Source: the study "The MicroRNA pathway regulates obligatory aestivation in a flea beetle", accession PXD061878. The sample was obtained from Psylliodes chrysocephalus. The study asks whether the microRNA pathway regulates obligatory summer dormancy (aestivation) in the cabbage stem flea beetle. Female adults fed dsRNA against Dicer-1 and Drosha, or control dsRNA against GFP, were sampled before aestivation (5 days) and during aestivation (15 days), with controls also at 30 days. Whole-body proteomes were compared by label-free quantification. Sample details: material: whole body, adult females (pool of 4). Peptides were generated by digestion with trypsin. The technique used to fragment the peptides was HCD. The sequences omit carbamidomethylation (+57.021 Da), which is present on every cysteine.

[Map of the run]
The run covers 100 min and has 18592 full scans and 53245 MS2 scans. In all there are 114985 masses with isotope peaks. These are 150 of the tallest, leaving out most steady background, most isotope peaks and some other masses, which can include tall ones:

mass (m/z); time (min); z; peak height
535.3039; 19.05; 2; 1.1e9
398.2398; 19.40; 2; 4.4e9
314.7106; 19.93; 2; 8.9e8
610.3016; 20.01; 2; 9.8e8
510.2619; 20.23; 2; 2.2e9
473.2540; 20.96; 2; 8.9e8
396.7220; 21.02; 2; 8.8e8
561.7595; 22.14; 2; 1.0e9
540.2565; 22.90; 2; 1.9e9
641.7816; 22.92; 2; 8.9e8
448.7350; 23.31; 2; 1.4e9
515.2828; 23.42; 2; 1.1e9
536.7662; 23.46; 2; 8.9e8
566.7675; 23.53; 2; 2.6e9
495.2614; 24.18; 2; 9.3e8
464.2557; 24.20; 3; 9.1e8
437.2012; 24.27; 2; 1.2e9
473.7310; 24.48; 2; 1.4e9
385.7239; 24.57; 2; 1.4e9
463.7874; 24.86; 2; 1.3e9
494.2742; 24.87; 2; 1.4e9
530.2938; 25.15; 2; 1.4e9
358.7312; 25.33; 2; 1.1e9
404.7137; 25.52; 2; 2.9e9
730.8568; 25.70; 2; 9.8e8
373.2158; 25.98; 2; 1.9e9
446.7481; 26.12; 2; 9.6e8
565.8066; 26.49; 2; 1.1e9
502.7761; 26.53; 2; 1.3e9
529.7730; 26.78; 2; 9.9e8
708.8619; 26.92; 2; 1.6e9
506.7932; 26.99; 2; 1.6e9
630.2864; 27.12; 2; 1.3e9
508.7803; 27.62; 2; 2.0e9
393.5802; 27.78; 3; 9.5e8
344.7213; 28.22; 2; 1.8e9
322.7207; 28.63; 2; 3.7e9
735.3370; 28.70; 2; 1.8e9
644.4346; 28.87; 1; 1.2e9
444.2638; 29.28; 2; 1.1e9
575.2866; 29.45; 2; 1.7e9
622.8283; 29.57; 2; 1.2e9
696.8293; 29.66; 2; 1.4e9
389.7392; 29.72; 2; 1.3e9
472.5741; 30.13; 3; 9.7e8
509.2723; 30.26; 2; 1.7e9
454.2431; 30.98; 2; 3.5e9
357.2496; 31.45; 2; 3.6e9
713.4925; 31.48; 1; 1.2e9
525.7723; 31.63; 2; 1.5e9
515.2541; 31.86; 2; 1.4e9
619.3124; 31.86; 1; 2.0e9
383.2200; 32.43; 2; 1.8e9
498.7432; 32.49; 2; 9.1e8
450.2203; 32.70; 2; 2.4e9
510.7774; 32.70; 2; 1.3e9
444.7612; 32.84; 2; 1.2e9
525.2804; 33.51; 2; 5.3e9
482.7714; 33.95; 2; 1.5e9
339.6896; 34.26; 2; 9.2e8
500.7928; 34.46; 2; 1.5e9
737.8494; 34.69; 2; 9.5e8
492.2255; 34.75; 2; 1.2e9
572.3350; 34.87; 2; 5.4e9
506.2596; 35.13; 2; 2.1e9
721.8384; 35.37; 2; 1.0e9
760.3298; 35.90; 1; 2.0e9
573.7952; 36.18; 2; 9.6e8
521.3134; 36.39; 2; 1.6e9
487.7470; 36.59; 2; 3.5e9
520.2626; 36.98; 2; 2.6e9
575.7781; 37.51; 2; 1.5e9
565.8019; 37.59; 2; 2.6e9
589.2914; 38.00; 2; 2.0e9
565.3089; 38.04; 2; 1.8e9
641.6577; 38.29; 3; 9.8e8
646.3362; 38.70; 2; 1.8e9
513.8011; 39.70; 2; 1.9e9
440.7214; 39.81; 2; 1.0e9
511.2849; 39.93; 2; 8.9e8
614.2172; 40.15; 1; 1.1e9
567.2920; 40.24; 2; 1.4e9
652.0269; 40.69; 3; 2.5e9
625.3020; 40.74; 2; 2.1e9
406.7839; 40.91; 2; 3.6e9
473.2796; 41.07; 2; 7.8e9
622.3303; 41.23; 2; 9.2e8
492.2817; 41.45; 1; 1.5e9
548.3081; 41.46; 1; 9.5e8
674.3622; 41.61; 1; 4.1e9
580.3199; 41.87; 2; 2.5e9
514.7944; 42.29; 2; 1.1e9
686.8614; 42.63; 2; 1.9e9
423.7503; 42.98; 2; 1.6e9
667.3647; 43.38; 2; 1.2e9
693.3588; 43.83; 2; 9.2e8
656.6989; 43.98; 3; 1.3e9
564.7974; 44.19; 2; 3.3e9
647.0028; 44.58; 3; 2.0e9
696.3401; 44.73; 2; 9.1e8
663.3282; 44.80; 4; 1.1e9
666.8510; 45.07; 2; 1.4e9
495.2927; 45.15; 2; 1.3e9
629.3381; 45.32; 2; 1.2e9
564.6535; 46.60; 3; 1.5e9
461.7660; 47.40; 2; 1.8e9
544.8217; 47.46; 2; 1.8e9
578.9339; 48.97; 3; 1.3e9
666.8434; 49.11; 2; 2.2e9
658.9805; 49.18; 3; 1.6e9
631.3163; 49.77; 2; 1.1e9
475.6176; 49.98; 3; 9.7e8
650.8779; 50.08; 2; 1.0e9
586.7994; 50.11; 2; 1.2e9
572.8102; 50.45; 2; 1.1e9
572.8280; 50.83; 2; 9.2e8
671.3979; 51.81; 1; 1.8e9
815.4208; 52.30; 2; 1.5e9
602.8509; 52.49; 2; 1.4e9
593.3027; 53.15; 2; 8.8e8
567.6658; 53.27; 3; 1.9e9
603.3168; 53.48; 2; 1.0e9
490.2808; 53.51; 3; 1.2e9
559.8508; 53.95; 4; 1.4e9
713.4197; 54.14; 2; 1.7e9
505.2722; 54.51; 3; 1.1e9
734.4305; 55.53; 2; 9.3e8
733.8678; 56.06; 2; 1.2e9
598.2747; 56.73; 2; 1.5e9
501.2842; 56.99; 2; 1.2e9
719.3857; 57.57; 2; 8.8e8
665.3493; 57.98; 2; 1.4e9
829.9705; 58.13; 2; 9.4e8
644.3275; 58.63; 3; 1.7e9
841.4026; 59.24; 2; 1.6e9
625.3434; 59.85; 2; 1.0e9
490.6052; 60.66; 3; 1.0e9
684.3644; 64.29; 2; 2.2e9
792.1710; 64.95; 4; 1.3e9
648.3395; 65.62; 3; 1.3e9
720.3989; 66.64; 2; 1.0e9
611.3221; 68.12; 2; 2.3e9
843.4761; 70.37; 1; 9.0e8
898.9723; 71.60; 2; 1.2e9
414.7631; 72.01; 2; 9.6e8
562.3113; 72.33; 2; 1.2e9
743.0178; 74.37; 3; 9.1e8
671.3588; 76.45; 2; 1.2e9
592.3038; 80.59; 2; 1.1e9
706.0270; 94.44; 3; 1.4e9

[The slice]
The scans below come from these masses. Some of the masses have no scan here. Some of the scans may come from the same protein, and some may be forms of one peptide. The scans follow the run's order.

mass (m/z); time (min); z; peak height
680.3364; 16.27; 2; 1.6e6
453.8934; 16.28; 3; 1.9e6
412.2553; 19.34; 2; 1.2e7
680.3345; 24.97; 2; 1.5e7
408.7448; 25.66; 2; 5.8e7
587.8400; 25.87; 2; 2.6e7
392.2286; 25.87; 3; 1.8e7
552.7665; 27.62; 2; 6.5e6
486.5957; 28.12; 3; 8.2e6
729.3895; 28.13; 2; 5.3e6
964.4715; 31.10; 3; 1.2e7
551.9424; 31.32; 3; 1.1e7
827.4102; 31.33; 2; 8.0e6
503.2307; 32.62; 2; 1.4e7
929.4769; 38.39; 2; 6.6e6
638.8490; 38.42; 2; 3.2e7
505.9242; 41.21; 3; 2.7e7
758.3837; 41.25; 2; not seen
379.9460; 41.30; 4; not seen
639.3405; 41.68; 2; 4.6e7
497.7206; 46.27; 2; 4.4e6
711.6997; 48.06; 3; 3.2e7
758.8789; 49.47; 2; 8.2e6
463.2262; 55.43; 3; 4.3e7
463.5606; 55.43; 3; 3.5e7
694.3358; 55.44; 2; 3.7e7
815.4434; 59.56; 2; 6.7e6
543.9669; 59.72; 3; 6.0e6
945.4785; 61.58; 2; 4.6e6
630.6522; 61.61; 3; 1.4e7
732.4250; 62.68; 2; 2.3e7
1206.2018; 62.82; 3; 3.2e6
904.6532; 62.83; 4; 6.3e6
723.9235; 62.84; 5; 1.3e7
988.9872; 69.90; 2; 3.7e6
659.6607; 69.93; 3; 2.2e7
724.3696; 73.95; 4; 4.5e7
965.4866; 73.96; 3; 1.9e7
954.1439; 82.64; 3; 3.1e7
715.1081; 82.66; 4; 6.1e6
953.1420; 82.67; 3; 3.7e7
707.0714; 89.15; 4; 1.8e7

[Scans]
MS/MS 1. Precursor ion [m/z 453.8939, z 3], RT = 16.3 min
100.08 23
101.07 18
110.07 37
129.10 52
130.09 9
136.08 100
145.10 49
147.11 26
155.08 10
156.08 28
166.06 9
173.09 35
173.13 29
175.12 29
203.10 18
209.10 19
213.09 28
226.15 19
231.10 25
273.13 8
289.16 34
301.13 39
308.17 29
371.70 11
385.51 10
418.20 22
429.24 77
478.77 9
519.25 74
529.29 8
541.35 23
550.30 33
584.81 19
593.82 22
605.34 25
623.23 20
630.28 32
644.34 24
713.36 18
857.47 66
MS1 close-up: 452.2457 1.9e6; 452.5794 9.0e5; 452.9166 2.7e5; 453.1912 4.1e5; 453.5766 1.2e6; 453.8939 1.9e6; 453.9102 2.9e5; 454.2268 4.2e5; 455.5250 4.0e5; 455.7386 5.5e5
Sequence: VAHIEYQTENR [almost certain, 99%]
Marked peaks: 101.07 [imm(Q)] | 110.07 [imm(H)] | 136.08 [imm(Y)] | 175.12 [y1] | 289.16 [y2] | 308.17 [b3] | 418.20 [y3] | 519.25 [y4] | 550.30 [b5] | 630.28 [y5-NH3] | 713.36 [b6]

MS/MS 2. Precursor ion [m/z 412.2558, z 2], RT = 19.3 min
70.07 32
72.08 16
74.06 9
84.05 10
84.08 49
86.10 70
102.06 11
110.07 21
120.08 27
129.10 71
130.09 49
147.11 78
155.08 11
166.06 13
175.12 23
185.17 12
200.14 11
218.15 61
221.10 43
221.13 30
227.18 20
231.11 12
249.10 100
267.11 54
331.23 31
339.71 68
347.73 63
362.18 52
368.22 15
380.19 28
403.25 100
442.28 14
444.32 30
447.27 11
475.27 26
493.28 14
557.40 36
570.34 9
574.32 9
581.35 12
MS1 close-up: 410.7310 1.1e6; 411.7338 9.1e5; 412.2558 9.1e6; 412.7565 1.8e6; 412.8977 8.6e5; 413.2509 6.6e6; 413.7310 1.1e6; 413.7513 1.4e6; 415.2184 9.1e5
Sequence: EHLLLAK [almost certain, 99%]
Marked peaks: 84.05 [imm(E-H2O)] | 84.08 [imm(K-NH3)] | 86.10 [imm(L/I)] | 102.06 [a1] | 110.07 [imm(H)] | 129.10 [y1-H2O] | 130.09 [y1-NH3] | 147.11 [y1] | 200.14 [y2-H2O] | 218.15 [y2] | 227.18 [internal-LL] | 249.10 [b2-H2O] | 267.11 [b2] | 331.23 [y3] | 347.73 [y6^2+] | 362.18 [b3-H2O] | 380.19 [b3] | 403.25 [parent-H2O^2+] | 444.32 [y4] | 475.27 [b4-H2O] | 493.28 [b4] | 557.40 [y5]

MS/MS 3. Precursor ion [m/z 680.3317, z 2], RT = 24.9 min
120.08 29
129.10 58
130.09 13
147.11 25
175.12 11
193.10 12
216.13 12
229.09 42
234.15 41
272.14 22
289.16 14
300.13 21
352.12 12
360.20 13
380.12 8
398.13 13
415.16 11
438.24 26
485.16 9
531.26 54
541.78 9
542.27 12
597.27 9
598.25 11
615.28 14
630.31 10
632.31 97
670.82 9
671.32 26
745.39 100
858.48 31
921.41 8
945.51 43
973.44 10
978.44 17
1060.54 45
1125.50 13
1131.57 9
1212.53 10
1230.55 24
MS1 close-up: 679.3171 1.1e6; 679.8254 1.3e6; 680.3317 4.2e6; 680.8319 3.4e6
Sequence: KGAECEFVGFSK at M+1 [highly likely, 90%]
Marked peaks: 120.08 [imm(F)] | 129.10 [y1-H2O] | 130.09 [y1-NH3] | 147.11 [y1] | 216.13 [y2-H2O] | 234.15 [y2] | 438.24 [y4] | 670.82 [parent-H2O^2+] | 671.32 [parent-NH3^2+] | 921.41 [b8] | 973.44 [y8] | 978.44 [b9] | 1125.50 [b10] | 1212.53 [b11] | 1230.55 [y11]

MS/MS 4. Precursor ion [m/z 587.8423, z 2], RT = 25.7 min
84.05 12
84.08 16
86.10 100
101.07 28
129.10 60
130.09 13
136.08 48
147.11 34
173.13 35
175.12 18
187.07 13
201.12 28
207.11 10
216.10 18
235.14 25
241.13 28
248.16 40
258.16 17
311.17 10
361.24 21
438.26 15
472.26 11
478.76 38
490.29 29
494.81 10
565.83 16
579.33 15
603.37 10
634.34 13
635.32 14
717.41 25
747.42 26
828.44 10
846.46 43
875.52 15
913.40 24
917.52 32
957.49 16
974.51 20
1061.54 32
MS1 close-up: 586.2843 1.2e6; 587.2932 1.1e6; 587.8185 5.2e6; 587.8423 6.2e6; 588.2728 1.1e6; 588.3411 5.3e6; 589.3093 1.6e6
Sequence: DALKLEASVTK [highly likely, 90%]
Marked peaks: 84.05 [imm(E-H2O)] | 84.08 [imm(K-NH3)] | 86.10 [imm(L/I)] | 129.10 [y1-H2O] | 130.09 [y1-NH3] | 147.11 [y1] | 187.07 [b2] | 248.16 [y2] | 438.26 [y8^2+] | 494.81 [y9^2+] | 579.33 [parent-NH3^2+] | 634.34 [y6] | 747.42 [y7] | 828.44 [b8] | 875.52 [y8]

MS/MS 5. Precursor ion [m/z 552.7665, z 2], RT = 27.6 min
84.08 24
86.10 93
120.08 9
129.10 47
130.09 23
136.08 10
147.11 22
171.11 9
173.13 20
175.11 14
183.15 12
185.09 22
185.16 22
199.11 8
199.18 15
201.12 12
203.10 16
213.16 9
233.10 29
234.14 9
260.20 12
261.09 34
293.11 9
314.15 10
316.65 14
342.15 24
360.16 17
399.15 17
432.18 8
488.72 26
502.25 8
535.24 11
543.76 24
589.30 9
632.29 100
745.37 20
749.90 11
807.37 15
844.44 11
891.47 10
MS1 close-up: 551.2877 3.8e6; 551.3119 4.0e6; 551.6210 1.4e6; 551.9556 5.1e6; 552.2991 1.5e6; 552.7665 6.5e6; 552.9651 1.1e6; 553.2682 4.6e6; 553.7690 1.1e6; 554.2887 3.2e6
Sequence: EMVLPGEDSK [almost certain, 99%]
Marked peaks: 84.08 [imm(K-NH3)] | 86.10 [imm(L/I)] | 129.10 [y1-H2O] | 130.09 [y1-NH3] | 147.11 [y1] | 185.16 [internal-VL-CO] | 213.16 [internal-VL] | 233.10 [a2] | 234.14 [y2] | 261.09 [b2] | 316.65 [y6^2+] | 342.15 [b3-H2O] | 360.16 [b3] | 399.15 [internal-PGED] | 535.24 [y5] | 543.76 [parent-H2O^2+] | 632.29 [y6] | 745.37 [y7] | 844.44 [y8]

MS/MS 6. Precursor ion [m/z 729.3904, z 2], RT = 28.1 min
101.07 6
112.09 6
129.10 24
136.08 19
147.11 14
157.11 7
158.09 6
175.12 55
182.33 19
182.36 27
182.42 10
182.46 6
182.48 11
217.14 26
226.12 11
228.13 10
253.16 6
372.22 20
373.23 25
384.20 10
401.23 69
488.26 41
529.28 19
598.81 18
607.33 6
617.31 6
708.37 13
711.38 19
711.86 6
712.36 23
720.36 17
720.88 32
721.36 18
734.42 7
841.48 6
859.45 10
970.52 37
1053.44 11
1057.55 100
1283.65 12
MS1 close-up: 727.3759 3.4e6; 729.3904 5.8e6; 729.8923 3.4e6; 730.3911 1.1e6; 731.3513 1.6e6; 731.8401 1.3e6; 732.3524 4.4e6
Sequence: MLRPMVLEQGQR [highly likely, 90%]
Marked peaks: 101.07 [imm(Q)] | 112.09 [imm(R-NH3)] | 157.11 [y1-H2O] | 158.09 [y1-NH3] | 175.12 [y1] | 217.14 [a2] | 384.20 [b3-NH3] | 401.23 [b3] | 488.26 [y4] | 529.28 [y9^2+] | 598.81 [y10-NH3^2+] | 607.33 [y10^2+] | 617.31 [y5] | 720.88 [parent-NH3^2+] | 841.48 [b7] | 970.52 [b8] | 1057.55 [y9] | 1283.65 [b11]

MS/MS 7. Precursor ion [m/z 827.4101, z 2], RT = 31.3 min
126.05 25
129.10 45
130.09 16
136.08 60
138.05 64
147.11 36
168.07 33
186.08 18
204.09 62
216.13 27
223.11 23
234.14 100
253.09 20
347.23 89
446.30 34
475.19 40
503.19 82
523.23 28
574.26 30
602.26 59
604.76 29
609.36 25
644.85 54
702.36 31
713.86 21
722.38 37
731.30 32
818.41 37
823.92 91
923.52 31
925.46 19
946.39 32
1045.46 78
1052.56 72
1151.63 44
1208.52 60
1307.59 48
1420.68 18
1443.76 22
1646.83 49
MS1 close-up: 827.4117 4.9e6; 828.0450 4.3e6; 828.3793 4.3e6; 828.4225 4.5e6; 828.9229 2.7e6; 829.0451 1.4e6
Sequence: SYDHVESQVYVLSK [almost certain, 99%]
Marked peaks: 129.10 [y1-H2O] | 130.09 [y1-NH3] | 136.08 [imm(Y)] | 147.11 [y1] | 216.13 [y2-H2O] | 223.11 [a2] | 234.14 [y2] | 253.09 [internal-DH] | 347.23 [y3] | 446.30 [y4] | 475.19 [a4] | 503.19 [b4] | 523.23 [b9^2+] | 574.26 [a5] | 602.26 [b5] | 604.76 [b10^2+] | 609.36 [y5] | 644.85 [y11^2+] | 702.36 [y12^2+] | 731.30 [b6] | 818.41 [parent-H2O^2+] | 923.52 [y8] | 946.39 [b8] | 1045.46 [b9] | 1052.56 [y9] | 1151.63 [y10] | 1208.52 [b10] | 1307.59 [b11] | 1420.68 [b12]

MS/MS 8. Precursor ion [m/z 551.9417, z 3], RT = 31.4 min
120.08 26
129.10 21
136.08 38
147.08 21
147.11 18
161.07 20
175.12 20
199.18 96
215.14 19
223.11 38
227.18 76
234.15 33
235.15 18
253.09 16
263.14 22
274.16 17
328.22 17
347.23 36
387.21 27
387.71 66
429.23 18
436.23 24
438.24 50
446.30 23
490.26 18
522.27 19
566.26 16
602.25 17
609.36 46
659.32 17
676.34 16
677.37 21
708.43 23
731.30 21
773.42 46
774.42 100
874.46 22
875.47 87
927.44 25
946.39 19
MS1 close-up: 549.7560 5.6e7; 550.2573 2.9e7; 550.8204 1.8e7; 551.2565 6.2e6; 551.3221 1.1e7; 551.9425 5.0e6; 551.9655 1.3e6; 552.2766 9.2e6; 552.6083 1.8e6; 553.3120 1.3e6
The same neutral mass as scan 7, at another charge and at about the same time. Shared peaks include scan 7's b5, b6, b8, y1, y2, y3, y4 and y5.
Sequence: SYDHVESQVYVLSK [almost certain, 99%]
Marked peaks: 129.10 [y1-H2O] | 136.08 [imm(Y)] | 147.11 [y1] | 215.14 [y4-NH3^2+] | 223.11 [a2] | 234.15 [y2] | 347.23 [y3] | 446.30 [y4] | 602.25 [b5] | 609.36 [y5] | 708.43 [y6] | 731.30 [b6] | 946.39 [b8]
Probable co-eluting peptide: LITPSVVSER [z=2] - 175.12 [y1] | 227.18 [b2] | 328.22 [b3] | 490.26 [y4] | 773.42 [y7] | 874.46 [y8]

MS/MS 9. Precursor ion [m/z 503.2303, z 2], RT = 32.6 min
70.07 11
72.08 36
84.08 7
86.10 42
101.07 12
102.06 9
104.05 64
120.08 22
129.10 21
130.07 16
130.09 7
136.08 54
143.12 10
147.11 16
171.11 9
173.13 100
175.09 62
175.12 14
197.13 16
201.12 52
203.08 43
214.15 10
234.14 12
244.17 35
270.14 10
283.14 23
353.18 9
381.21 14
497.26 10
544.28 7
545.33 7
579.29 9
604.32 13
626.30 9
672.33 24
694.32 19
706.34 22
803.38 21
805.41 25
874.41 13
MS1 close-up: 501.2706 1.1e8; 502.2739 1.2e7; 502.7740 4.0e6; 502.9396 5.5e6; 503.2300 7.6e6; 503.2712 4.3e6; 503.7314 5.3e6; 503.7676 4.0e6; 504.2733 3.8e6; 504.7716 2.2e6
Sequence: MAMGAYFSK [almost certain, 99%]
Marked peaks: 84.08 [imm(K-NH3)] | 104.05 [imm(M)] | 120.08 [imm(F)] | 129.10 [y1-H2O] | 130.09 [y1-NH3] | 136.08 [imm(Y)] | 147.11 [y1] | 175.09 [a2] | 203.08 [b2] | 234.14 [y2] | 381.21 [y3] | 544.28 [y4] | 672.33 [y6] | 803.38 [y7] | 874.41 [y8]

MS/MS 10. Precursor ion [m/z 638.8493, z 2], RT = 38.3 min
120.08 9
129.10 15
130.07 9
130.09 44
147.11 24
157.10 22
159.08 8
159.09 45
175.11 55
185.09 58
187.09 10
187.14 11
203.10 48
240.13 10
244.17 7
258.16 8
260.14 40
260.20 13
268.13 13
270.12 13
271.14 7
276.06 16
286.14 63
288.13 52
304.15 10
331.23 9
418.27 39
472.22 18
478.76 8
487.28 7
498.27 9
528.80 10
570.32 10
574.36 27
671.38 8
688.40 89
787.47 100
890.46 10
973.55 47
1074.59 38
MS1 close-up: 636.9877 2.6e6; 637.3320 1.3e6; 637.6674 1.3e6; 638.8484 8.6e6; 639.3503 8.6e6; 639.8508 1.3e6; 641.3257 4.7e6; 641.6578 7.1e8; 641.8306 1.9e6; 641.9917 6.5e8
Sequence: TTTWVNGVSALK [almost certain, 99%]
Marked peaks: 129.10 [y1-H2O] | 130.09 [y1-NH3] | 147.11 [y1] | 157.10 [internal-GV] | 159.08 [internal-SA] | 159.09 [imm(W)] | 175.11 [a2] | 185.09 [b2-H2O] | 203.10 [b2] | 260.14 [internal-TW-CO] | 260.20 [y2] | 270.12 [internal-TW-H2O] | 271.14 [internal-VNG] | 286.14 [b3-H2O] | 288.13 [internal-TW] | 304.15 [b3] | 331.23 [y3] | 418.27 [y4] | 472.22 [b4-H2O] | 478.76 [y9-NH3^2+] | 487.28 [y9^2+] | 528.80 [y10-H2O^2+] | 574.36 [y6] | 671.38 [y7-NH3] | 688.40 [y7] | 787.47 [y8] | 973.55 [y9] | 1074.59 [y10]

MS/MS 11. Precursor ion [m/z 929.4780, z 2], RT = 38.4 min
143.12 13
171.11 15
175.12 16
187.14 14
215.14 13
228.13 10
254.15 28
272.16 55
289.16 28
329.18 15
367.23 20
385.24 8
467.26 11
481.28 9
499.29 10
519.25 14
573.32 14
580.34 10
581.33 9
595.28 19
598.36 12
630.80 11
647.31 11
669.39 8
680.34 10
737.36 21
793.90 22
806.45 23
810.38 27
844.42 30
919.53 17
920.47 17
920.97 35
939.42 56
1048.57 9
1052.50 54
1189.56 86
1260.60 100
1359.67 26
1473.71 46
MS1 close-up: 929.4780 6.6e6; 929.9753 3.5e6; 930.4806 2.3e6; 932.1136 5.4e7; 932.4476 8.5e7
Relative to scan 1, this peptide measures about 498.28 Da heavier. Recurring here: scan 1's y1, y2 and y4. Moved by the same mass: that scan's b3 to 806.45 (b8 here), b5 to 1048.57 (b10 here).
Sequence: GITINVAHIEYQTENR [almost certain, 99%]
Marked peaks: 143.12 [a2] | 171.11 [b2] | 175.12 [y1] | 187.14 [internal-IT-CO] | 215.14 [internal-IT] | 228.13 [internal-IN] | 254.15 [b3-H2O] | 272.16 [b3] | 289.16 [y2] | 329.18 [internal-TIN] | 367.23 [b4-H2O] | 385.24 [b4] | 481.28 [b5-H2O] | 499.29 [b5] | 519.25 [y4] | 580.34 [b6-H2O] | 581.33 [b6-NH3] | 595.28 [y9^2+] | 598.36 [b6] | 630.80 [y10^2+] | 647.31 [y5] | 669.39 [b7] | 680.34 [y11^2+] | 737.36 [y12^2+] | 793.90 [y13^2+] | 806.45 [b8] | 810.38 [y6] | 844.42 [y14^2+] | 919.53 [b9] | 920.47 [parent-H2O^2+] | 920.97 [parent-NH3^2+] | 939.42 [y7] | 1048.57 [b10] | 1052.50 [y8] | 1189.56 [y9] | 1260.60 [y10] | 1359.67 [y11] | 1473.71 [y12]

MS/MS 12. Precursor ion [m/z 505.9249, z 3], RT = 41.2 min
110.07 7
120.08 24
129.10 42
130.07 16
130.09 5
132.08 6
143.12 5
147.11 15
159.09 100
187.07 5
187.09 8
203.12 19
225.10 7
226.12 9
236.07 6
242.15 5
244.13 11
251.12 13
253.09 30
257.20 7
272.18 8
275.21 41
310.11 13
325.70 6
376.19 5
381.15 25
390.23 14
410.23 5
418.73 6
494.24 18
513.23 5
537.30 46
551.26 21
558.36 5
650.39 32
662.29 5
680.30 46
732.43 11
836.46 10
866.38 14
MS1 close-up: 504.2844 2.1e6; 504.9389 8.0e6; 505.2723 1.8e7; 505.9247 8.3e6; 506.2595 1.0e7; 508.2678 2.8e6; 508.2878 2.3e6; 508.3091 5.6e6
Sequence: DHGALGEWLFDKK [almost certain, 99%]
Marked peaks: 110.07 [imm(H)] | 120.08 [imm(F)] | 129.10 [y1-H2O] | 130.09 [y1-NH3] | 147.11 [y1] | 159.09 [imm(W)] | 187.07 [internal-GE] | 225.10 [a2] | 242.15 [internal-GAL] | 244.13 [internal-DK] | 253.09 [b2] | 257.20 [y2-H2O] | 275.21 [y2] | 310.11 [b3] | 325.70 [y5^2+] | 376.19 [internal-LFD] | 381.15 [b4] | 390.23 [y3] | 410.23 [y6-NH3^2+] | 418.73 [y6^2+] | 494.24 [b5] | 537.30 [y4] | 551.26 [b6] | 650.39 [y5] | 662.29 [b7-H2O] | 680.30 [b7] | 836.46 [y6] | 866.38 [b8]

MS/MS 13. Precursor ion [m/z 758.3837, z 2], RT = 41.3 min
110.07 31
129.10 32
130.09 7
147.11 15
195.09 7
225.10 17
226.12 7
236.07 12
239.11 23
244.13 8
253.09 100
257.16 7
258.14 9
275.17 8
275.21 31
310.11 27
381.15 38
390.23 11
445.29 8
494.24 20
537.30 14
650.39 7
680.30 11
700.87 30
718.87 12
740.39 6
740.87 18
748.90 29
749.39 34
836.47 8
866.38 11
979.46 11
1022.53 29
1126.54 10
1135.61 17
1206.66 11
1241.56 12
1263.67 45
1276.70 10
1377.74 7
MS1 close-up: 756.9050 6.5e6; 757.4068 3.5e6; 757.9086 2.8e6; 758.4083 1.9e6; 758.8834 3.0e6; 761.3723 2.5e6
Same neutral mass as scan 12, at another charge and at about the same time. Recurring here: that scan's b7, b8, y1, y2, y3, y4, y5 and y6.
Sequence: DHGALGEWLFDKK [almost certain, 99%]
Marked peaks: 110.07 [imm(H)] | 129.10 [y1-H2O] | 130.09 [y1-NH3] | 147.11 [y1] | 195.09 [internal-HG] | 225.10 [a2] | 244.13 [internal-DK] | 253.09 [b2] | 275.21 [y2] | 310.11 [b3] | 381.15 [b4] | 390.23 [y3] | 494.24 [b5] | 537.30 [y4] | 650.39 [y5] | 680.30 [b7] | 700.87 [y12^2+] | 836.47 [y6] | 866.38 [b8] | 979.46 [b9] | 1022.53 [y8] | 1126.54 [b10] | 1135.61 [y9] | 1206.66 [y10] | 1241.56 [b11] | 1263.67 [y11]

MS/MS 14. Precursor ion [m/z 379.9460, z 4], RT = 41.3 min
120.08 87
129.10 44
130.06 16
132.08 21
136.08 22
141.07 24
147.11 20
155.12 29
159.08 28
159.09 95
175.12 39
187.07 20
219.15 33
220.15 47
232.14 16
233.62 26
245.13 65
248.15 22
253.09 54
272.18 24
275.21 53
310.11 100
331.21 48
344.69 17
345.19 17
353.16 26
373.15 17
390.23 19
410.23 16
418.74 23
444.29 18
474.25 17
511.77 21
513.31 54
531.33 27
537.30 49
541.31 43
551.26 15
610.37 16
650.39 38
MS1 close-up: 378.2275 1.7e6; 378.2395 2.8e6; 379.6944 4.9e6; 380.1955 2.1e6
Sequence: DHGALGEWLFDKK at M+1 [almost certain, 99%]
Marked peaks: 120.08 [imm(F)] | 129.10 [y1-H2O] | 147.11 [y1] | 159.08 [internal-GE-CO] | 159.09 [imm(W)] | 187.07 [internal-GE] | 253.09 [b2] | 275.21 [y2] | 310.11 [b3] | 373.15 [internal-GEW] | 390.23 [y3] | 410.23 [y6-NH3^2+] | 418.74 [y6^2+] | 474.25 [y7-H2O^2+] | 511.77 [y8^2+] | 537.30 [y4] | 551.26 [b6] | 650.39 [y5]

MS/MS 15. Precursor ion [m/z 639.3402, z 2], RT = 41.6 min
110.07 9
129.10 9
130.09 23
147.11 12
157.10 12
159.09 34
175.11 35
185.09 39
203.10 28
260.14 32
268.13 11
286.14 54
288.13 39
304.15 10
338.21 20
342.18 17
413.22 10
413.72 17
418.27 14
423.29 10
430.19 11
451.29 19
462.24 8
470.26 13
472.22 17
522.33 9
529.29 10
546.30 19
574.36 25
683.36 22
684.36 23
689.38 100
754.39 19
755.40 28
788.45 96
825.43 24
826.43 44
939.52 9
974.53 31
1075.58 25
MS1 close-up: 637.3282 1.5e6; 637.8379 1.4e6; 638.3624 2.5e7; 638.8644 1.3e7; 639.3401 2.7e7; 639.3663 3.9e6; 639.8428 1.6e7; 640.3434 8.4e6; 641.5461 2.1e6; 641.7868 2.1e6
Relative to scan 10, this peptide measures about 0.98 Da heavier. Recurring here: scan 10's b2, b3, y1, y4 and y6. Shifted by that mass: that scan's y7 to 689.38, y8 to 788.45, y9 to 974.53, y10 to 1075.58.
Sequence: TTTWVN(deam)GVSALK [almost certain, 99%]
Marked peaks: 129.10 [y1-H2O] | 130.09 [y1-NH3] | 147.11 [y1] | 157.10 [internal-GV] | 159.09 [imm(W)] | 175.11 [a2] | 185.09 [b2-H2O] | 203.10 [b2] | 260.14 [internal-TW-CO] | 286.14 [b3-H2O] | 288.13 [internal-TW] | 304.15 [b3] | 418.27 [y4] | 472.22 [b4-H2O] | 529.29 [y10-H2O^2+] | 574.36 [y6] | 689.38 [y7] | 788.45 [y8] | 974.53 [y9] | 1075.58 [y10]

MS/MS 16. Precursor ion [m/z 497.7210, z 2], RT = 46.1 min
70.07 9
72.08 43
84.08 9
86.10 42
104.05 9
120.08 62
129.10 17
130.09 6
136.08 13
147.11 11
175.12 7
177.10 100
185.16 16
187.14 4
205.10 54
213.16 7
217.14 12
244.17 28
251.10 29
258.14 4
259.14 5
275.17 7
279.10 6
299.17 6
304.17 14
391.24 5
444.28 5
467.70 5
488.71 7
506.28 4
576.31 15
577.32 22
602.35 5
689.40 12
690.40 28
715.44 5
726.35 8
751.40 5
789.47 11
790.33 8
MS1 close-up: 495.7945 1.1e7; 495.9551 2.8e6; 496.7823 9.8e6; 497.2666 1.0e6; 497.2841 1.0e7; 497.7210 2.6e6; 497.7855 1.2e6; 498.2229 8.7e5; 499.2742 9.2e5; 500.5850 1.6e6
Sequence: GFSDM(ox)FFK [highly likely, 90%]
Marked peaks: 84.08 [imm(K-NH3)] | 104.05 [imm(M)] | 120.08 [imm(F)] | 129.10 [y1-H2O] | 130.09 [y1-NH3] | 147.11 [y1] | 177.10 [a2] | 205.10 [b2] | 488.71 [parent-H2O^2+] | 726.35 [y6-CH4SO] | 790.33 [y6]
Probable co-eluting peptide: GFVIANFPK [z=2] - 244.17 [y2] | 304.17 [b3] | 391.24 [y3] | 576.31 [y5] | 689.40 [y6]

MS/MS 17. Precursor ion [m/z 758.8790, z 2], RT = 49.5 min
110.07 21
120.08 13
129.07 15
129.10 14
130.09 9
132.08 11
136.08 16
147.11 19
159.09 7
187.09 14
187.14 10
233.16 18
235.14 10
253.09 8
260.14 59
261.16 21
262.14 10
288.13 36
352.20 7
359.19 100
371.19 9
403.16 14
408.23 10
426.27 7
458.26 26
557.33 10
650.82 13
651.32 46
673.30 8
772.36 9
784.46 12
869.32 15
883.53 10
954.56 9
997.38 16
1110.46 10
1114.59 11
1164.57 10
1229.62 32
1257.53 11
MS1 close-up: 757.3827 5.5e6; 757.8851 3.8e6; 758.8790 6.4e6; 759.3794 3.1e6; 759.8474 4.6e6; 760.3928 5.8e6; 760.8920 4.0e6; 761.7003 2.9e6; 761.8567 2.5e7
Sequence: TWDCAVQVVVPDK [almost certain, 99%]
Marked peaks: 129.10 [y1-H2O] | 130.09 [y1-NH3] | 147.11 [y1] | 159.09 [imm(W)] | 260.14 [a2] | 262.14 [y2] | 288.13 [b2] | 359.19 [y3] | 403.16 [b3] | 426.27 [internal-VQVV] | 458.26 [y4] | 557.33 [y5] | 784.46 [y7] | 883.53 [y8] | 954.56 [y9] | 1114.59 [y10] | 1229.62 [y11]

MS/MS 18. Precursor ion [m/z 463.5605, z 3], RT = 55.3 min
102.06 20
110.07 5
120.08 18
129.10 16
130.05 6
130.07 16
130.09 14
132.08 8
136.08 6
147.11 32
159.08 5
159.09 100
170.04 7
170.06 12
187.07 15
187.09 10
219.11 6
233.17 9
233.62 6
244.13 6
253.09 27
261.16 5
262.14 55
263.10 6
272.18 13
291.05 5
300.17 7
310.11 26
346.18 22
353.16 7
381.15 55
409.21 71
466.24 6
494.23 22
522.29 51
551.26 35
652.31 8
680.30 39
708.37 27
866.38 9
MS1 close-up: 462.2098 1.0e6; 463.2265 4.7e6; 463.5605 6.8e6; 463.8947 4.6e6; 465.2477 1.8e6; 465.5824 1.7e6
Sequence: DHGALGEWLFDK at M+1 [almost certain, 99%]
Marked peaks: 102.06 [imm(E)] | 110.07 [imm(H)] | 120.08 [imm(F)] | 129.10 [y1-H2O] | 130.09 [y1-NH3] | 147.11 [y1] | 159.08 [internal-GE-CO] | 159.09 [imm(W)] | 187.07 [internal-GE] | 233.17 [internal-LF-CO] | 244.13 [y2-H2O] | 253.09 [b2] | 261.16 [internal-LF] | 262.14 [y2] | 263.10 [internal-FD] | 272.18 [internal-WL-CO] | 300.17 [internal-WL] | 310.11 [b3] | 346.18 [y5-NH3^2+] | 353.16 [a4] | 381.15 [b4] | 409.21 [y3] | 466.24 [a5] | 494.23 [b5] | 522.29 [y4] | 551.26 [b6] | 652.31 [a7] | 680.30 [b7] | 708.37 [y5] | 866.38 [b8]

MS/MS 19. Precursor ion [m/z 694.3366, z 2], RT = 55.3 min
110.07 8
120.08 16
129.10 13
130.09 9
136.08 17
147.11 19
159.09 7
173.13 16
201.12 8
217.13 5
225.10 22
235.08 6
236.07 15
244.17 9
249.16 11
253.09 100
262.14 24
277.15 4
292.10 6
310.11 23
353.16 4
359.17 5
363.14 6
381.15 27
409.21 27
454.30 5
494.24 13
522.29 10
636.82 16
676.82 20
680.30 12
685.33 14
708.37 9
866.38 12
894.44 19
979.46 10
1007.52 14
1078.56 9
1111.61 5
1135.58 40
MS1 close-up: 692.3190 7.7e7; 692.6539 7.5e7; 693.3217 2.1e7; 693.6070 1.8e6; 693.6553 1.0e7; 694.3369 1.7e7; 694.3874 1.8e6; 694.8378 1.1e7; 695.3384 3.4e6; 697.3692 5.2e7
Compared with scan 13, the neutral mass is about 128.09 Da lighter. Recurring here: scan 13's b2, b3, b4, b5, b7, b8, b9 and y1. Moved by the same mass: scan 13's y3 to 262.14 (y2 here), y4 to 409.21 (y3 here), y5 to 522.29 (y4 here), y6 to 708.37 (y5 here), y8 to 894.44 (y7 here).
Sequence: DHGALGEWLFDK [almost certain, 99%]
Marked peaks: 110.07 [imm(H)] | 120.08 [imm(F)] | 129.10 [y1-H2O] | 130.09 [y1-NH3] | 147.11 [y1] | 159.09 [imm(W)] | 225.10 [a2] | 235.08 [b2-H2O] | 253.09 [b2] | 262.14 [y2] | 292.10 [b3-H2O] | 310.11 [b3] | 353.16 [a4] | 363.14 [b4-H2O] | 381.15 [b4] | 409.21 [y3] | 494.24 [b5] | 522.29 [y4] | 636.82 [y11^2+] | 680.30 [b7] | 685.33 [parent-H2O^2+] | 708.37 [y5] | 866.38 [b8] | 894.44 [y7] | 979.46 [b9] | 1007.52 [y8] | 1078.56 [y9] | 1135.58 [y10]

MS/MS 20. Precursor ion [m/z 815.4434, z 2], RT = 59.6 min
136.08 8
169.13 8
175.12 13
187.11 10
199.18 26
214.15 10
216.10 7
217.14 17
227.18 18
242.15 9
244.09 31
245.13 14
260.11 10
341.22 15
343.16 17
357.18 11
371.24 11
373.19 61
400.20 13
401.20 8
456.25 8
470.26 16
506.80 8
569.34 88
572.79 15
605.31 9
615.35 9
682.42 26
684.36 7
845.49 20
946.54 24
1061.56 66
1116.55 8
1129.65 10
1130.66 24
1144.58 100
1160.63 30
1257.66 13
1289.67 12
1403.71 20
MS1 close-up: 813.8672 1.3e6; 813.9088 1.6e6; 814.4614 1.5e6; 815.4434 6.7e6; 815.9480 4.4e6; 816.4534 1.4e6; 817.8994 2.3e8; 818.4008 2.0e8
Sequence: LLNEVDTYIPTPVR [almost certain, 99%]
Marked peaks: 136.08 [imm(Y)] | 175.12 [y1] | 199.18 [a2] | 216.10 [internal-NE-CO] | 227.18 [b2] | 244.09 [internal-NE] | 341.22 [b3] | 343.16 [internal-NEV] | 357.18 [internal-LNE] | 371.24 [y3] | 456.25 [internal-LNEV] | 470.26 [b4] | 682.42 [y6] | 684.36 [b6] | 845.49 [y7] | 946.54 [y8] | 1160.63 [y10] | 1289.67 [y11] | 1403.71 [y12]

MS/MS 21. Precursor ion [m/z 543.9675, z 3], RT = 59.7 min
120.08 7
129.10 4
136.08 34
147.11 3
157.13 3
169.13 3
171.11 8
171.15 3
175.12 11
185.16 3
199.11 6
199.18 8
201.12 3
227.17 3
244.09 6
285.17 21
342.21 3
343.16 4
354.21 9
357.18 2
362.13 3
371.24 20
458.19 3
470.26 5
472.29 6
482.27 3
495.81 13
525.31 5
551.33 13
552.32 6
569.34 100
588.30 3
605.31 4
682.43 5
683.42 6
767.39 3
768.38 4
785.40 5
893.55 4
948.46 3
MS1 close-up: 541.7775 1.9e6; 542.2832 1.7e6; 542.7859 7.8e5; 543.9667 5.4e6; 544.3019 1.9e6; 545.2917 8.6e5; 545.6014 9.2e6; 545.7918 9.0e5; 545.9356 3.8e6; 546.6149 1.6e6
Same neutral mass as scan 20, at another charge and at about the same time. The peaks in common include scan 20's b2, b4, y1, y3 and y6.
Sequence: LLNEVDTYIPTPVR [almost certain, 99%]
Marked peaks: 136.08 [imm(Y)] | 171.11 [internal-PT-CO] | 175.12 [y1] | 199.11 [internal-PT] | 199.18 [a2] | 227.17 [b2] | 244.09 [internal-NE] | 285.17 [y5^2+] | 343.16 [internal-NEV] | 354.21 [y3-NH3] | 357.18 [internal-LNE] | 371.24 [y3] | 458.19 [internal-NEVD] | 470.26 [b4] | 472.29 [y4] | 551.33 [y5-H2O] | 552.32 [y5-NH3] | 682.43 [y6] | 767.39 [b7-H2O] | 768.38 [b7-NH3] | 785.40 [b7] | 948.46 [b8]

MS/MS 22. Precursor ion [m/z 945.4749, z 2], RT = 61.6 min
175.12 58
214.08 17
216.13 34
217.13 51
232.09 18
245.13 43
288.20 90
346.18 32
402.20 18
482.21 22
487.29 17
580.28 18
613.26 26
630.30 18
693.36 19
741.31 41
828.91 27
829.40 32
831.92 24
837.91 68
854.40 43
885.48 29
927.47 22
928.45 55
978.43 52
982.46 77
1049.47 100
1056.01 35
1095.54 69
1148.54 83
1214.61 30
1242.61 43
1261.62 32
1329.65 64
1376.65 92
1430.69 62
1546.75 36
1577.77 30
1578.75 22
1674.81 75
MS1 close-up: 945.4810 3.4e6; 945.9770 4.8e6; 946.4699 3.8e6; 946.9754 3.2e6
Sequence: SKPFTSFIQLQMFCR [almost certain, 99%]
Marked peaks: 175.12 [y1] | 216.13 [b2] | 217.13 [internal-PF-CO] | 245.13 [internal-PF] | 346.18 [internal-PFT] | 482.21 [y3] | 580.28 [internal-PFTSF] | 613.26 [y4] | 693.36 [internal-PFTSFI] | 741.31 [y5] | 828.91 [y13-H2O^2+] | 829.40 [y13-NH3^2+] | 837.91 [y13^2+] | 854.40 [y6] | 982.46 [y7] | 1095.54 [y8] | 1242.61 [y9] | 1329.65 [y10] | 1430.69 [y11] | 1577.77 [y12] | 1674.81 [y13]

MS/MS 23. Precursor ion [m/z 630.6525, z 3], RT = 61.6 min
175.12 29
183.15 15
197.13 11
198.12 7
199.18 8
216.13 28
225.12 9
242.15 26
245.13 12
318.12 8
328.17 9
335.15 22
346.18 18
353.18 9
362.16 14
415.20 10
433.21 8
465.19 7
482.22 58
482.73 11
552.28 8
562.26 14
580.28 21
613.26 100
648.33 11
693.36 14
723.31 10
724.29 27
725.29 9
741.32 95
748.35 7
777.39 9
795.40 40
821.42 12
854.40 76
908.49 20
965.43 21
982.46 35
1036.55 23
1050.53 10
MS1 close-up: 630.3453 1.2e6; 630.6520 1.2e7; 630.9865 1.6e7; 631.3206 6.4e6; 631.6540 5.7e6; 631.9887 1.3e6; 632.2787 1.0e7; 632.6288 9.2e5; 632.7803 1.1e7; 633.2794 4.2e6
Same neutral mass as scan 22, in a different charge state and at about the same time. The peaks in common include scan 22's b2, y1, y3, y4, y5, y6 and y7.
Sequence: SKPFTSFIQLQMFCR [almost certain, 99%]
Marked peaks: 175.12 [y1] | 198.12 [b2-H2O] | 216.13 [b2] | 242.15 [internal-IQ] | 245.13 [internal-PF] | 328.17 [internal-PFT-H2O] | 335.15 [y2] | 346.18 [internal-PFT] | 433.21 [internal-PFTS] | 465.19 [y3-NH3] | 482.22 [y3] | 580.28 [internal-PFTSF] | 613.26 [y4] | 648.33 [b6] | 693.36 [internal-PFTSFI] | 724.29 [y5-NH3] | 741.32 [y5] | 777.39 [b7-H2O] | 795.40 [b7] | 854.40 [y6] | 908.49 [b8] | 965.43 [y7-NH3] | 982.46 [y7] | 1036.55 [b9]

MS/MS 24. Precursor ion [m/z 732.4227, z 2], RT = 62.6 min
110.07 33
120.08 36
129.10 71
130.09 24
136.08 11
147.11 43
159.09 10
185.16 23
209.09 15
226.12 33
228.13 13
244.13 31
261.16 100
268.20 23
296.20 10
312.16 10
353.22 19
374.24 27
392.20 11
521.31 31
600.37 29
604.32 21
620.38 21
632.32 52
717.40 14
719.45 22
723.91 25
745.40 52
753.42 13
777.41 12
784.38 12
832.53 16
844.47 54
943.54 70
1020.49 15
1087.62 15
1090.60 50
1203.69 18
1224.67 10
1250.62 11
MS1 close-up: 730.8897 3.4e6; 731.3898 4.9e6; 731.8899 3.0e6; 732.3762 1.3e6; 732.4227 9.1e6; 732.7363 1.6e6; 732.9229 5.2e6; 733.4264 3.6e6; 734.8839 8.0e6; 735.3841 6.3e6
Sequence: (pyro)-QIGVNHIVVFINK [almost certain, 99%]
Marked peaks: 110.07 [imm(H)] | 120.08 [imm(F)] | 129.10 [y1-H2O] | 130.09 [y1-NH3] | 147.11 [y1] | 228.13 [internal-IN] | 244.13 [y2-NH3] | 261.16 [y2] | 374.24 [y3] | 521.31 [y4] | 604.32 [a6] | 620.38 [y5] | 632.32 [b6] | 717.40 [a7] | 719.45 [y6] | 723.91 [parent-NH3^2+] | 745.40 [b7] | 832.53 [y7] | 844.47 [b8] | 943.54 [b9] | 1090.60 [b10] | 1203.69 [b11]

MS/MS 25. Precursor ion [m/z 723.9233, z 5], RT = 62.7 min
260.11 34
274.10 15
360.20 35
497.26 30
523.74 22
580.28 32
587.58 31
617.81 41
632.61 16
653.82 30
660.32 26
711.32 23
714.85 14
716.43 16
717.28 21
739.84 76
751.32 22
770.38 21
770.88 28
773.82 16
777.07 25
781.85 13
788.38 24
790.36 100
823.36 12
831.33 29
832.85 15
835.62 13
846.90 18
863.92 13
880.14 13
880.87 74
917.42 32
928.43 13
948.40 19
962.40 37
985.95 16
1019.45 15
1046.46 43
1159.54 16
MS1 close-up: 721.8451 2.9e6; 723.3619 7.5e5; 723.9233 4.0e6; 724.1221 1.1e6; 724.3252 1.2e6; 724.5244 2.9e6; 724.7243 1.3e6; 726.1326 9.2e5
Sequence: VCEDGSSFNHYHLVDYLTGDFLEEQYHGQR [almost certain, 99%]
Marked peaks: 260.11 [b2] | 274.10 [internal-TGD] | 360.20 [y3] | 497.26 [y4] | 523.74 [y8^2+] | 580.28 [y9^2+] | 587.58 [b15^3+] | 653.82 [y10^2+] | 660.32 [y5] | 711.32 [y11^2+] | 717.28 [b12^2+] | 739.84 [y12^2+] | 773.82 [b13^2+] | 781.85 [y13-NH3^2+] | 788.38 [y6] | 790.36 [y13^2+] | 823.36 [b14^2+] | 846.90 [y14^2+] | 880.87 [b15^2+] | 917.42 [y7] | 928.43 [y15^2+] | 962.40 [b16^2+] | 985.95 [y16^2+] | 1046.46 [y8] | 1159.54 [y9]

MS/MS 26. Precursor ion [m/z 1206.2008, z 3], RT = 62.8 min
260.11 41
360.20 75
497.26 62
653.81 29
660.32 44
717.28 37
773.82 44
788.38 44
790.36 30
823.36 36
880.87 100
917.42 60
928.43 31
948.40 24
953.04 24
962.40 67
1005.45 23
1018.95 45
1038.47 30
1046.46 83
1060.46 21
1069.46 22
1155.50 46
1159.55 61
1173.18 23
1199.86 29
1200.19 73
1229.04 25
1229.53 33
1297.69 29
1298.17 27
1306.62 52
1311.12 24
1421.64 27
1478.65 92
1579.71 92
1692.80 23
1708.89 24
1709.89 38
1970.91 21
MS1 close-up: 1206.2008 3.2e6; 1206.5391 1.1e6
Sequence: VCEDGSSFNHYHLVDYLTGDFLEEQYHGQR at M+1 [almost certain, 99%]
Marked peaks: 260.11 [b2] | 360.20 [y3] | 497.26 [y4] | 653.81 [y10^2+] | 660.32 [y5] | 717.28 [b12^2+] | 773.82 [b13^2+] | 788.38 [y6] | 790.36 [y13^2+] | 823.36 [b14^2+] | 880.87 [b15^2+] | 917.42 [y7] | 928.43 [y15^2+] | 962.40 [b16^2+] | 1018.95 [b17^2+] | 1046.46 [y8] | 1060.46 [b18-H2O^2+] | 1069.46 [b18^2+] | 1155.50 [b20^2+] | 1159.55 [y9] | 1199.86 [parent-H2O^3+] | 1200.19 [parent-NH3^3+] | 1229.04 [b21^2+] | 1306.62 [y10] | 1421.64 [y11] | 1478.65 [y12] | 1579.71 [y13] | 1692.80 [y14] | 1970.91 [y16]

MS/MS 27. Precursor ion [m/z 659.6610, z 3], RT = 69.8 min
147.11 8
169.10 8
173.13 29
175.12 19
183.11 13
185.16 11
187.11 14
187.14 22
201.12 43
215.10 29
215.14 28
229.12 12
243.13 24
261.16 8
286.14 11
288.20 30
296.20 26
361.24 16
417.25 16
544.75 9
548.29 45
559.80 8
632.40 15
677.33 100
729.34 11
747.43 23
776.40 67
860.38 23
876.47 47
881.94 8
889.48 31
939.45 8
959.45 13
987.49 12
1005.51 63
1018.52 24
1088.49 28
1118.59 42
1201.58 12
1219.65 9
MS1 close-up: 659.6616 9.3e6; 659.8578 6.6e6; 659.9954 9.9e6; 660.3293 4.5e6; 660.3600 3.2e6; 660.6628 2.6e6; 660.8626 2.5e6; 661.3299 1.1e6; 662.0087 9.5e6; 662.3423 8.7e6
Sequence: VDAADKEMVELVEMEIR [almost certain, 99%]
Marked peaks: 175.12 [y1] | 187.11 [a2] | 215.10 [b2] | 215.14 [internal-EL-CO] | 229.12 [internal-VE] | 243.13 [internal-EL] | 286.14 [b3] | 288.20 [y2] | 417.25 [y3] | 544.75 [b10^2+] | 548.29 [y4] | 677.33 [y5] | 729.34 [b7] | 776.40 [y6] | 860.38 [b8] | 881.94 [y15^2+] | 889.48 [y7] | 939.45 [y16^2+] | 959.45 [b9] | 1018.52 [y8] | 1088.49 [b10] | 1201.58 [b11]
Probable co-eluting peptide: VTIEEDGTITIK [z=2] - 147.11 [y1] | 201.12 [b2] | 361.24 [y3] | 632.40 [y6] | 747.43 [y7] | 876.47 [y8] | 1005.51 [y9] | 1118.59 [y10] | 1219.65 [y11]

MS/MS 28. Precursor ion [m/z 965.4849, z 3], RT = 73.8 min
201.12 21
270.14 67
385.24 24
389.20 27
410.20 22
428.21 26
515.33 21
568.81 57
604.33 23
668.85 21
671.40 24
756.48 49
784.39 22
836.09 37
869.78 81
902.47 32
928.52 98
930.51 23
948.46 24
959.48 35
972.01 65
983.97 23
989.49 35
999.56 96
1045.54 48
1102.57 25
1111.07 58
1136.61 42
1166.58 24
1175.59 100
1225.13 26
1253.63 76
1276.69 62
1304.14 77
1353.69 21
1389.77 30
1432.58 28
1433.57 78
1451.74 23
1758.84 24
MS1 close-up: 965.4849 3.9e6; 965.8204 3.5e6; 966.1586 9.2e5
Sequence: STVTGVEMFHQLLDEAHAGDQIGALVR [almost certain, 99%]
Marked peaks: 201.12 [internal-TV] | 270.14 [b3-H2O] | 389.20 [b4] | 428.21 [b5-H2O] | 515.33 [y5] | 568.81 [y11^2+] | 604.33 [y12^2+] | 668.85 [y13^2+] | 756.48 [y7] | 869.78 [y24^3+] | 928.52 [y9] | 948.46 [b17^2+] | 959.48 [parent-H2O^3+] | 972.01 [y18^2+] | 983.97 [b18^2+] | 999.56 [y10] | 1045.54 [y19^2+] | 1111.07 [y20^2+] | 1136.61 [y11] | 1166.58 [y21-H2O^2+] | 1175.59 [y21^2+] | 1225.13 [y22^2+] | 1253.63 [y23^2+] | 1304.14 [y24^2+] | 1353.69 [y25^2+] | 1451.74 [y14] | 1758.84 [b16]

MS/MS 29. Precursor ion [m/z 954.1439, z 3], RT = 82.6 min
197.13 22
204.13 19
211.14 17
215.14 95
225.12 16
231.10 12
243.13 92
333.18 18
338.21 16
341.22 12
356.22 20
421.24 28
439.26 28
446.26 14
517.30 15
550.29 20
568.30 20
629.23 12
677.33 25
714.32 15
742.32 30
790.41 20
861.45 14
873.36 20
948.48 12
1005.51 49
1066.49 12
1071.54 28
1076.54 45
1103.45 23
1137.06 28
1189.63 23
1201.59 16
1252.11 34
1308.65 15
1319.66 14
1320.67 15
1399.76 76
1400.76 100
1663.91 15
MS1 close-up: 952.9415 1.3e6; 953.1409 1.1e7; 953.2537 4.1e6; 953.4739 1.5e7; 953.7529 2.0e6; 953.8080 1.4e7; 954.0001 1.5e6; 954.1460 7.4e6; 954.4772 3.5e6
Sequence: ELLTEMGFDGDHIPIIAGSALCALEGK at M+3 [almost certain, 99%]
Marked peaks: 204.13 [y2] | 211.14 [internal-IP] | 215.14 [a2] | 225.12 [b2-H2O] | 231.10 [internal-TE] | 243.13 [b2] | 333.18 [y3] | 338.21 [b3-H2O] | 356.22 [b3] | 439.26 [b4-H2O] | 446.26 [y4] | 517.30 [y5] | 568.30 [b5-H2O] | 677.33 [y6] | 790.41 [y7] | 861.45 [y8] | 948.48 [y9] | 1005.51 [y10] | 1076.54 [y11] | 1189.63 [y12] | 1399.76 [y14] | 1400.76 [y14 M+1]

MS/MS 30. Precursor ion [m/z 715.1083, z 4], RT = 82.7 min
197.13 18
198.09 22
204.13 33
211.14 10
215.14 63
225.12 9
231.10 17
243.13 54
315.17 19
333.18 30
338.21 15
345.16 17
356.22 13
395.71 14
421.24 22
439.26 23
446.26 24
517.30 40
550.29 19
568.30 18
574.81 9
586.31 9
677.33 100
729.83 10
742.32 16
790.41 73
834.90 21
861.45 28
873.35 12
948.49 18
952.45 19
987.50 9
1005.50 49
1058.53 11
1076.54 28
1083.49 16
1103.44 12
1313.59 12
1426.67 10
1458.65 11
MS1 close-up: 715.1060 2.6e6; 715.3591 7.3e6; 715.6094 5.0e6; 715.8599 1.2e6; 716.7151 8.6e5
Sequence: ELLTEMGFDGDHIPIIAGSALCALEGK [almost certain, 99%]
Marked peaks: 204.13 [y2] | 211.14 [internal-IP] | 215.14 [a2] | 225.12 [b2-H2O] | 231.10 [internal-TE] | 243.13 [b2] | 315.17 [y3-H2O] | 333.18 [y3] | 338.21 [b3-H2O] | 345.16 [internal-ALC] | 356.22 [b3] | 395.71 [y7^2+] | 439.26 [b4-H2O] | 446.26 [y4] | 517.30 [y5] | 568.30 [b5-H2O] | 586.31 [b5] | 677.33 [y6] | 729.83 [b13^2+] | 790.41 [y7] | 834.90 [b15^2+] | 861.45 [y8] | 948.49 [y9] | 987.50 [y10-H2O] | 1005.50 [y10] | 1058.53 [y11-H2O] | 1076.54 [y11] | 1458.65 [b13]

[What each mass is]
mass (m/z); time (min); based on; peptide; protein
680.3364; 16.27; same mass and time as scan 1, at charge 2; VAHIEYQTENR; Elongation factor Tu (A0A9P0G7E2)
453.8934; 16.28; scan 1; VAHIEYQTENR; Elongation factor Tu (A0A9P0G7E2)
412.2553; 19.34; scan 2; EHLLLAK; Elongation factor Tu (A0A9P0G7E2)
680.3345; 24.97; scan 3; KGAECEFVGFSK at M+1; Elongation factor Tu (A0A9P0G7E2)
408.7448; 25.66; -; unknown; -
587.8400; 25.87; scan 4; DALKLEASVTK; Ferritin (A0A9P0CF50)
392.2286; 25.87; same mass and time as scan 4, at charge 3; DALKLEASVTK; Ferritin (A0A9P0CF50)
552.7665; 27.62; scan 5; EMVLPGEDSK; Elongation factor Tu (A0A9P0G7E2)
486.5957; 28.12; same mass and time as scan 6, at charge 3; MLRPMVLEQGQR; Elongation factor Tu (A0A9P0G7E2)
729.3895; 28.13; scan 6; MLRPMVLEQGQR; Elongation factor Tu (A0A9P0G7E2)
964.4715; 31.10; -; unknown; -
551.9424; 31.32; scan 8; SYDHVESQVYVLSK; Elongation factor Tu (A0A9P0G7E2)
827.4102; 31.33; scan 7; SYDHVESQVYVLSK; Elongation factor Tu (A0A9P0G7E2)
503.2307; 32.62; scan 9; MAMGAYFSK; Ferritin (A0A9P0CF50)
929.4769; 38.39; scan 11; GITINVAHIEYQTENR; Elongation factor Tu (A0A9P0G7E2)
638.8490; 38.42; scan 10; TTTWVNGVSALK; Ferritin (A0A9P0CF50)
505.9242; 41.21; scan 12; DHGALGEWLFDKK; Ferritin (A0A9P0CF50)
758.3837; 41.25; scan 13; DHGALGEWLFDKK; Ferritin (A0A9P0CF50)
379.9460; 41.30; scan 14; DHGALGEWLFDKK at M+1; Ferritin (A0A9P0CF50)
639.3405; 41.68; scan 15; TTTWVN(deam)GVSALK; Ferritin (A0A9P0CF50)
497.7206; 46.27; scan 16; GFSDM(ox)FFK; Ferritin (A0A9P0CF50)
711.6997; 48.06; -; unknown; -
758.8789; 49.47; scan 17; TWDCAVQVVVPDK; Elongation factor Tu (A0A9P0G7E2)
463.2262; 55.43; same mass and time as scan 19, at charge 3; DHGALGEWLFDK; Ferritin (A0A9P0CF50)
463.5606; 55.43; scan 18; DHGALGEWLFDK at M+1; Ferritin (A0A9P0CF50)
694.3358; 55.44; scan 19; DHGALGEWLFDK; Ferritin (A0A9P0CF50)
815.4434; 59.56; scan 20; LLNEVDTYIPTPVR; Elongation factor Tu (A0A9P0G7E2)
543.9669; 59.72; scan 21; LLNEVDTYIPTPVR; Elongation factor Tu (A0A9P0G7E2)
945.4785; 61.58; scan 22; SKPFTSFIQLQMFCR; Elongation factor Tu (A0A9P0G7E2)
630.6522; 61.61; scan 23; SKPFTSFIQLQMFCR; Elongation factor Tu (A0A9P0G7E2)
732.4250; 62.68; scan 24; (pyro)-QIGVNHIVVFINK; Elongation factor Tu (A0A9P0G7E2)
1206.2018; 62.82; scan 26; VCEDGSSFNHYHLVDYLTGDFLEEQYHGQR at M+1; Ferritin (A0A9P0CF50)
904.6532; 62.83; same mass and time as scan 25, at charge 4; VCEDGSSFNHYHLVDYLTGDFLEEQYHGQR; Ferritin (A0A9P0CF50)
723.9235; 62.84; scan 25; VCEDGSSFNHYHLVDYLTGDFLEEQYHGQR; Ferritin (A0A9P0CF50)
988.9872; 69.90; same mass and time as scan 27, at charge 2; VDAADKEMVELVEMEIR; Elongation factor Tu (A0A9P0G7E2)
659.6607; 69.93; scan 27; VDAADKEMVELVEMEIR; Elongation factor Tu (A0A9P0G7E2)
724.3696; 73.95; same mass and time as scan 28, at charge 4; STVTGVEMFHQLLDEAHAGDQIGALVR; Elongation factor Tu (A0A9P0G7E2)
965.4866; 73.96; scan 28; STVTGVEMFHQLLDEAHAGDQIGALVR; Elongation factor Tu (A0A9P0G7E2)
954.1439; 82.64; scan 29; ELLTEMGFDGDHIPIIAGSALCALEGK at M+3; Elongation factor Tu (A0A9P0G7E2)
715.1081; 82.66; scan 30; ELLTEMGFDGDHIPIIAGSALCALEGK; Elongation factor Tu (A0A9P0G7E2)
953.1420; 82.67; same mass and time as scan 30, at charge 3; ELLTEMGFDGDHIPIIAGSALCALEGK; Elongation factor Tu (A0A9P0G7E2)
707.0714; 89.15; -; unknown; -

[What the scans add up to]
- Scans 1, 2, 3, 5, 6, 7, 8, 11, 17, 20, 21, 22, 23, 24, 27, 28, 29 and 30: 14 peptides of Elongation factor Tu (PSYICH_LOCUS1584, A0A9P0G7E2). These scans cover residues 110-125, 168-231, 243-256, 290-301, 305-331, 352-365, 371-408 and 413-424 of its 469 residues.
- Scans 4, 9, 10, 12, 13, 14, 15, 16, 18, 19, 25 and 26: 7 peptides of Ferritin (PSYICH_LOCUS2636, A0A9P0CF50). These scans cover residues 60-68, 75-82, 120-142, 150-179 and 194-206 of its 212 residues.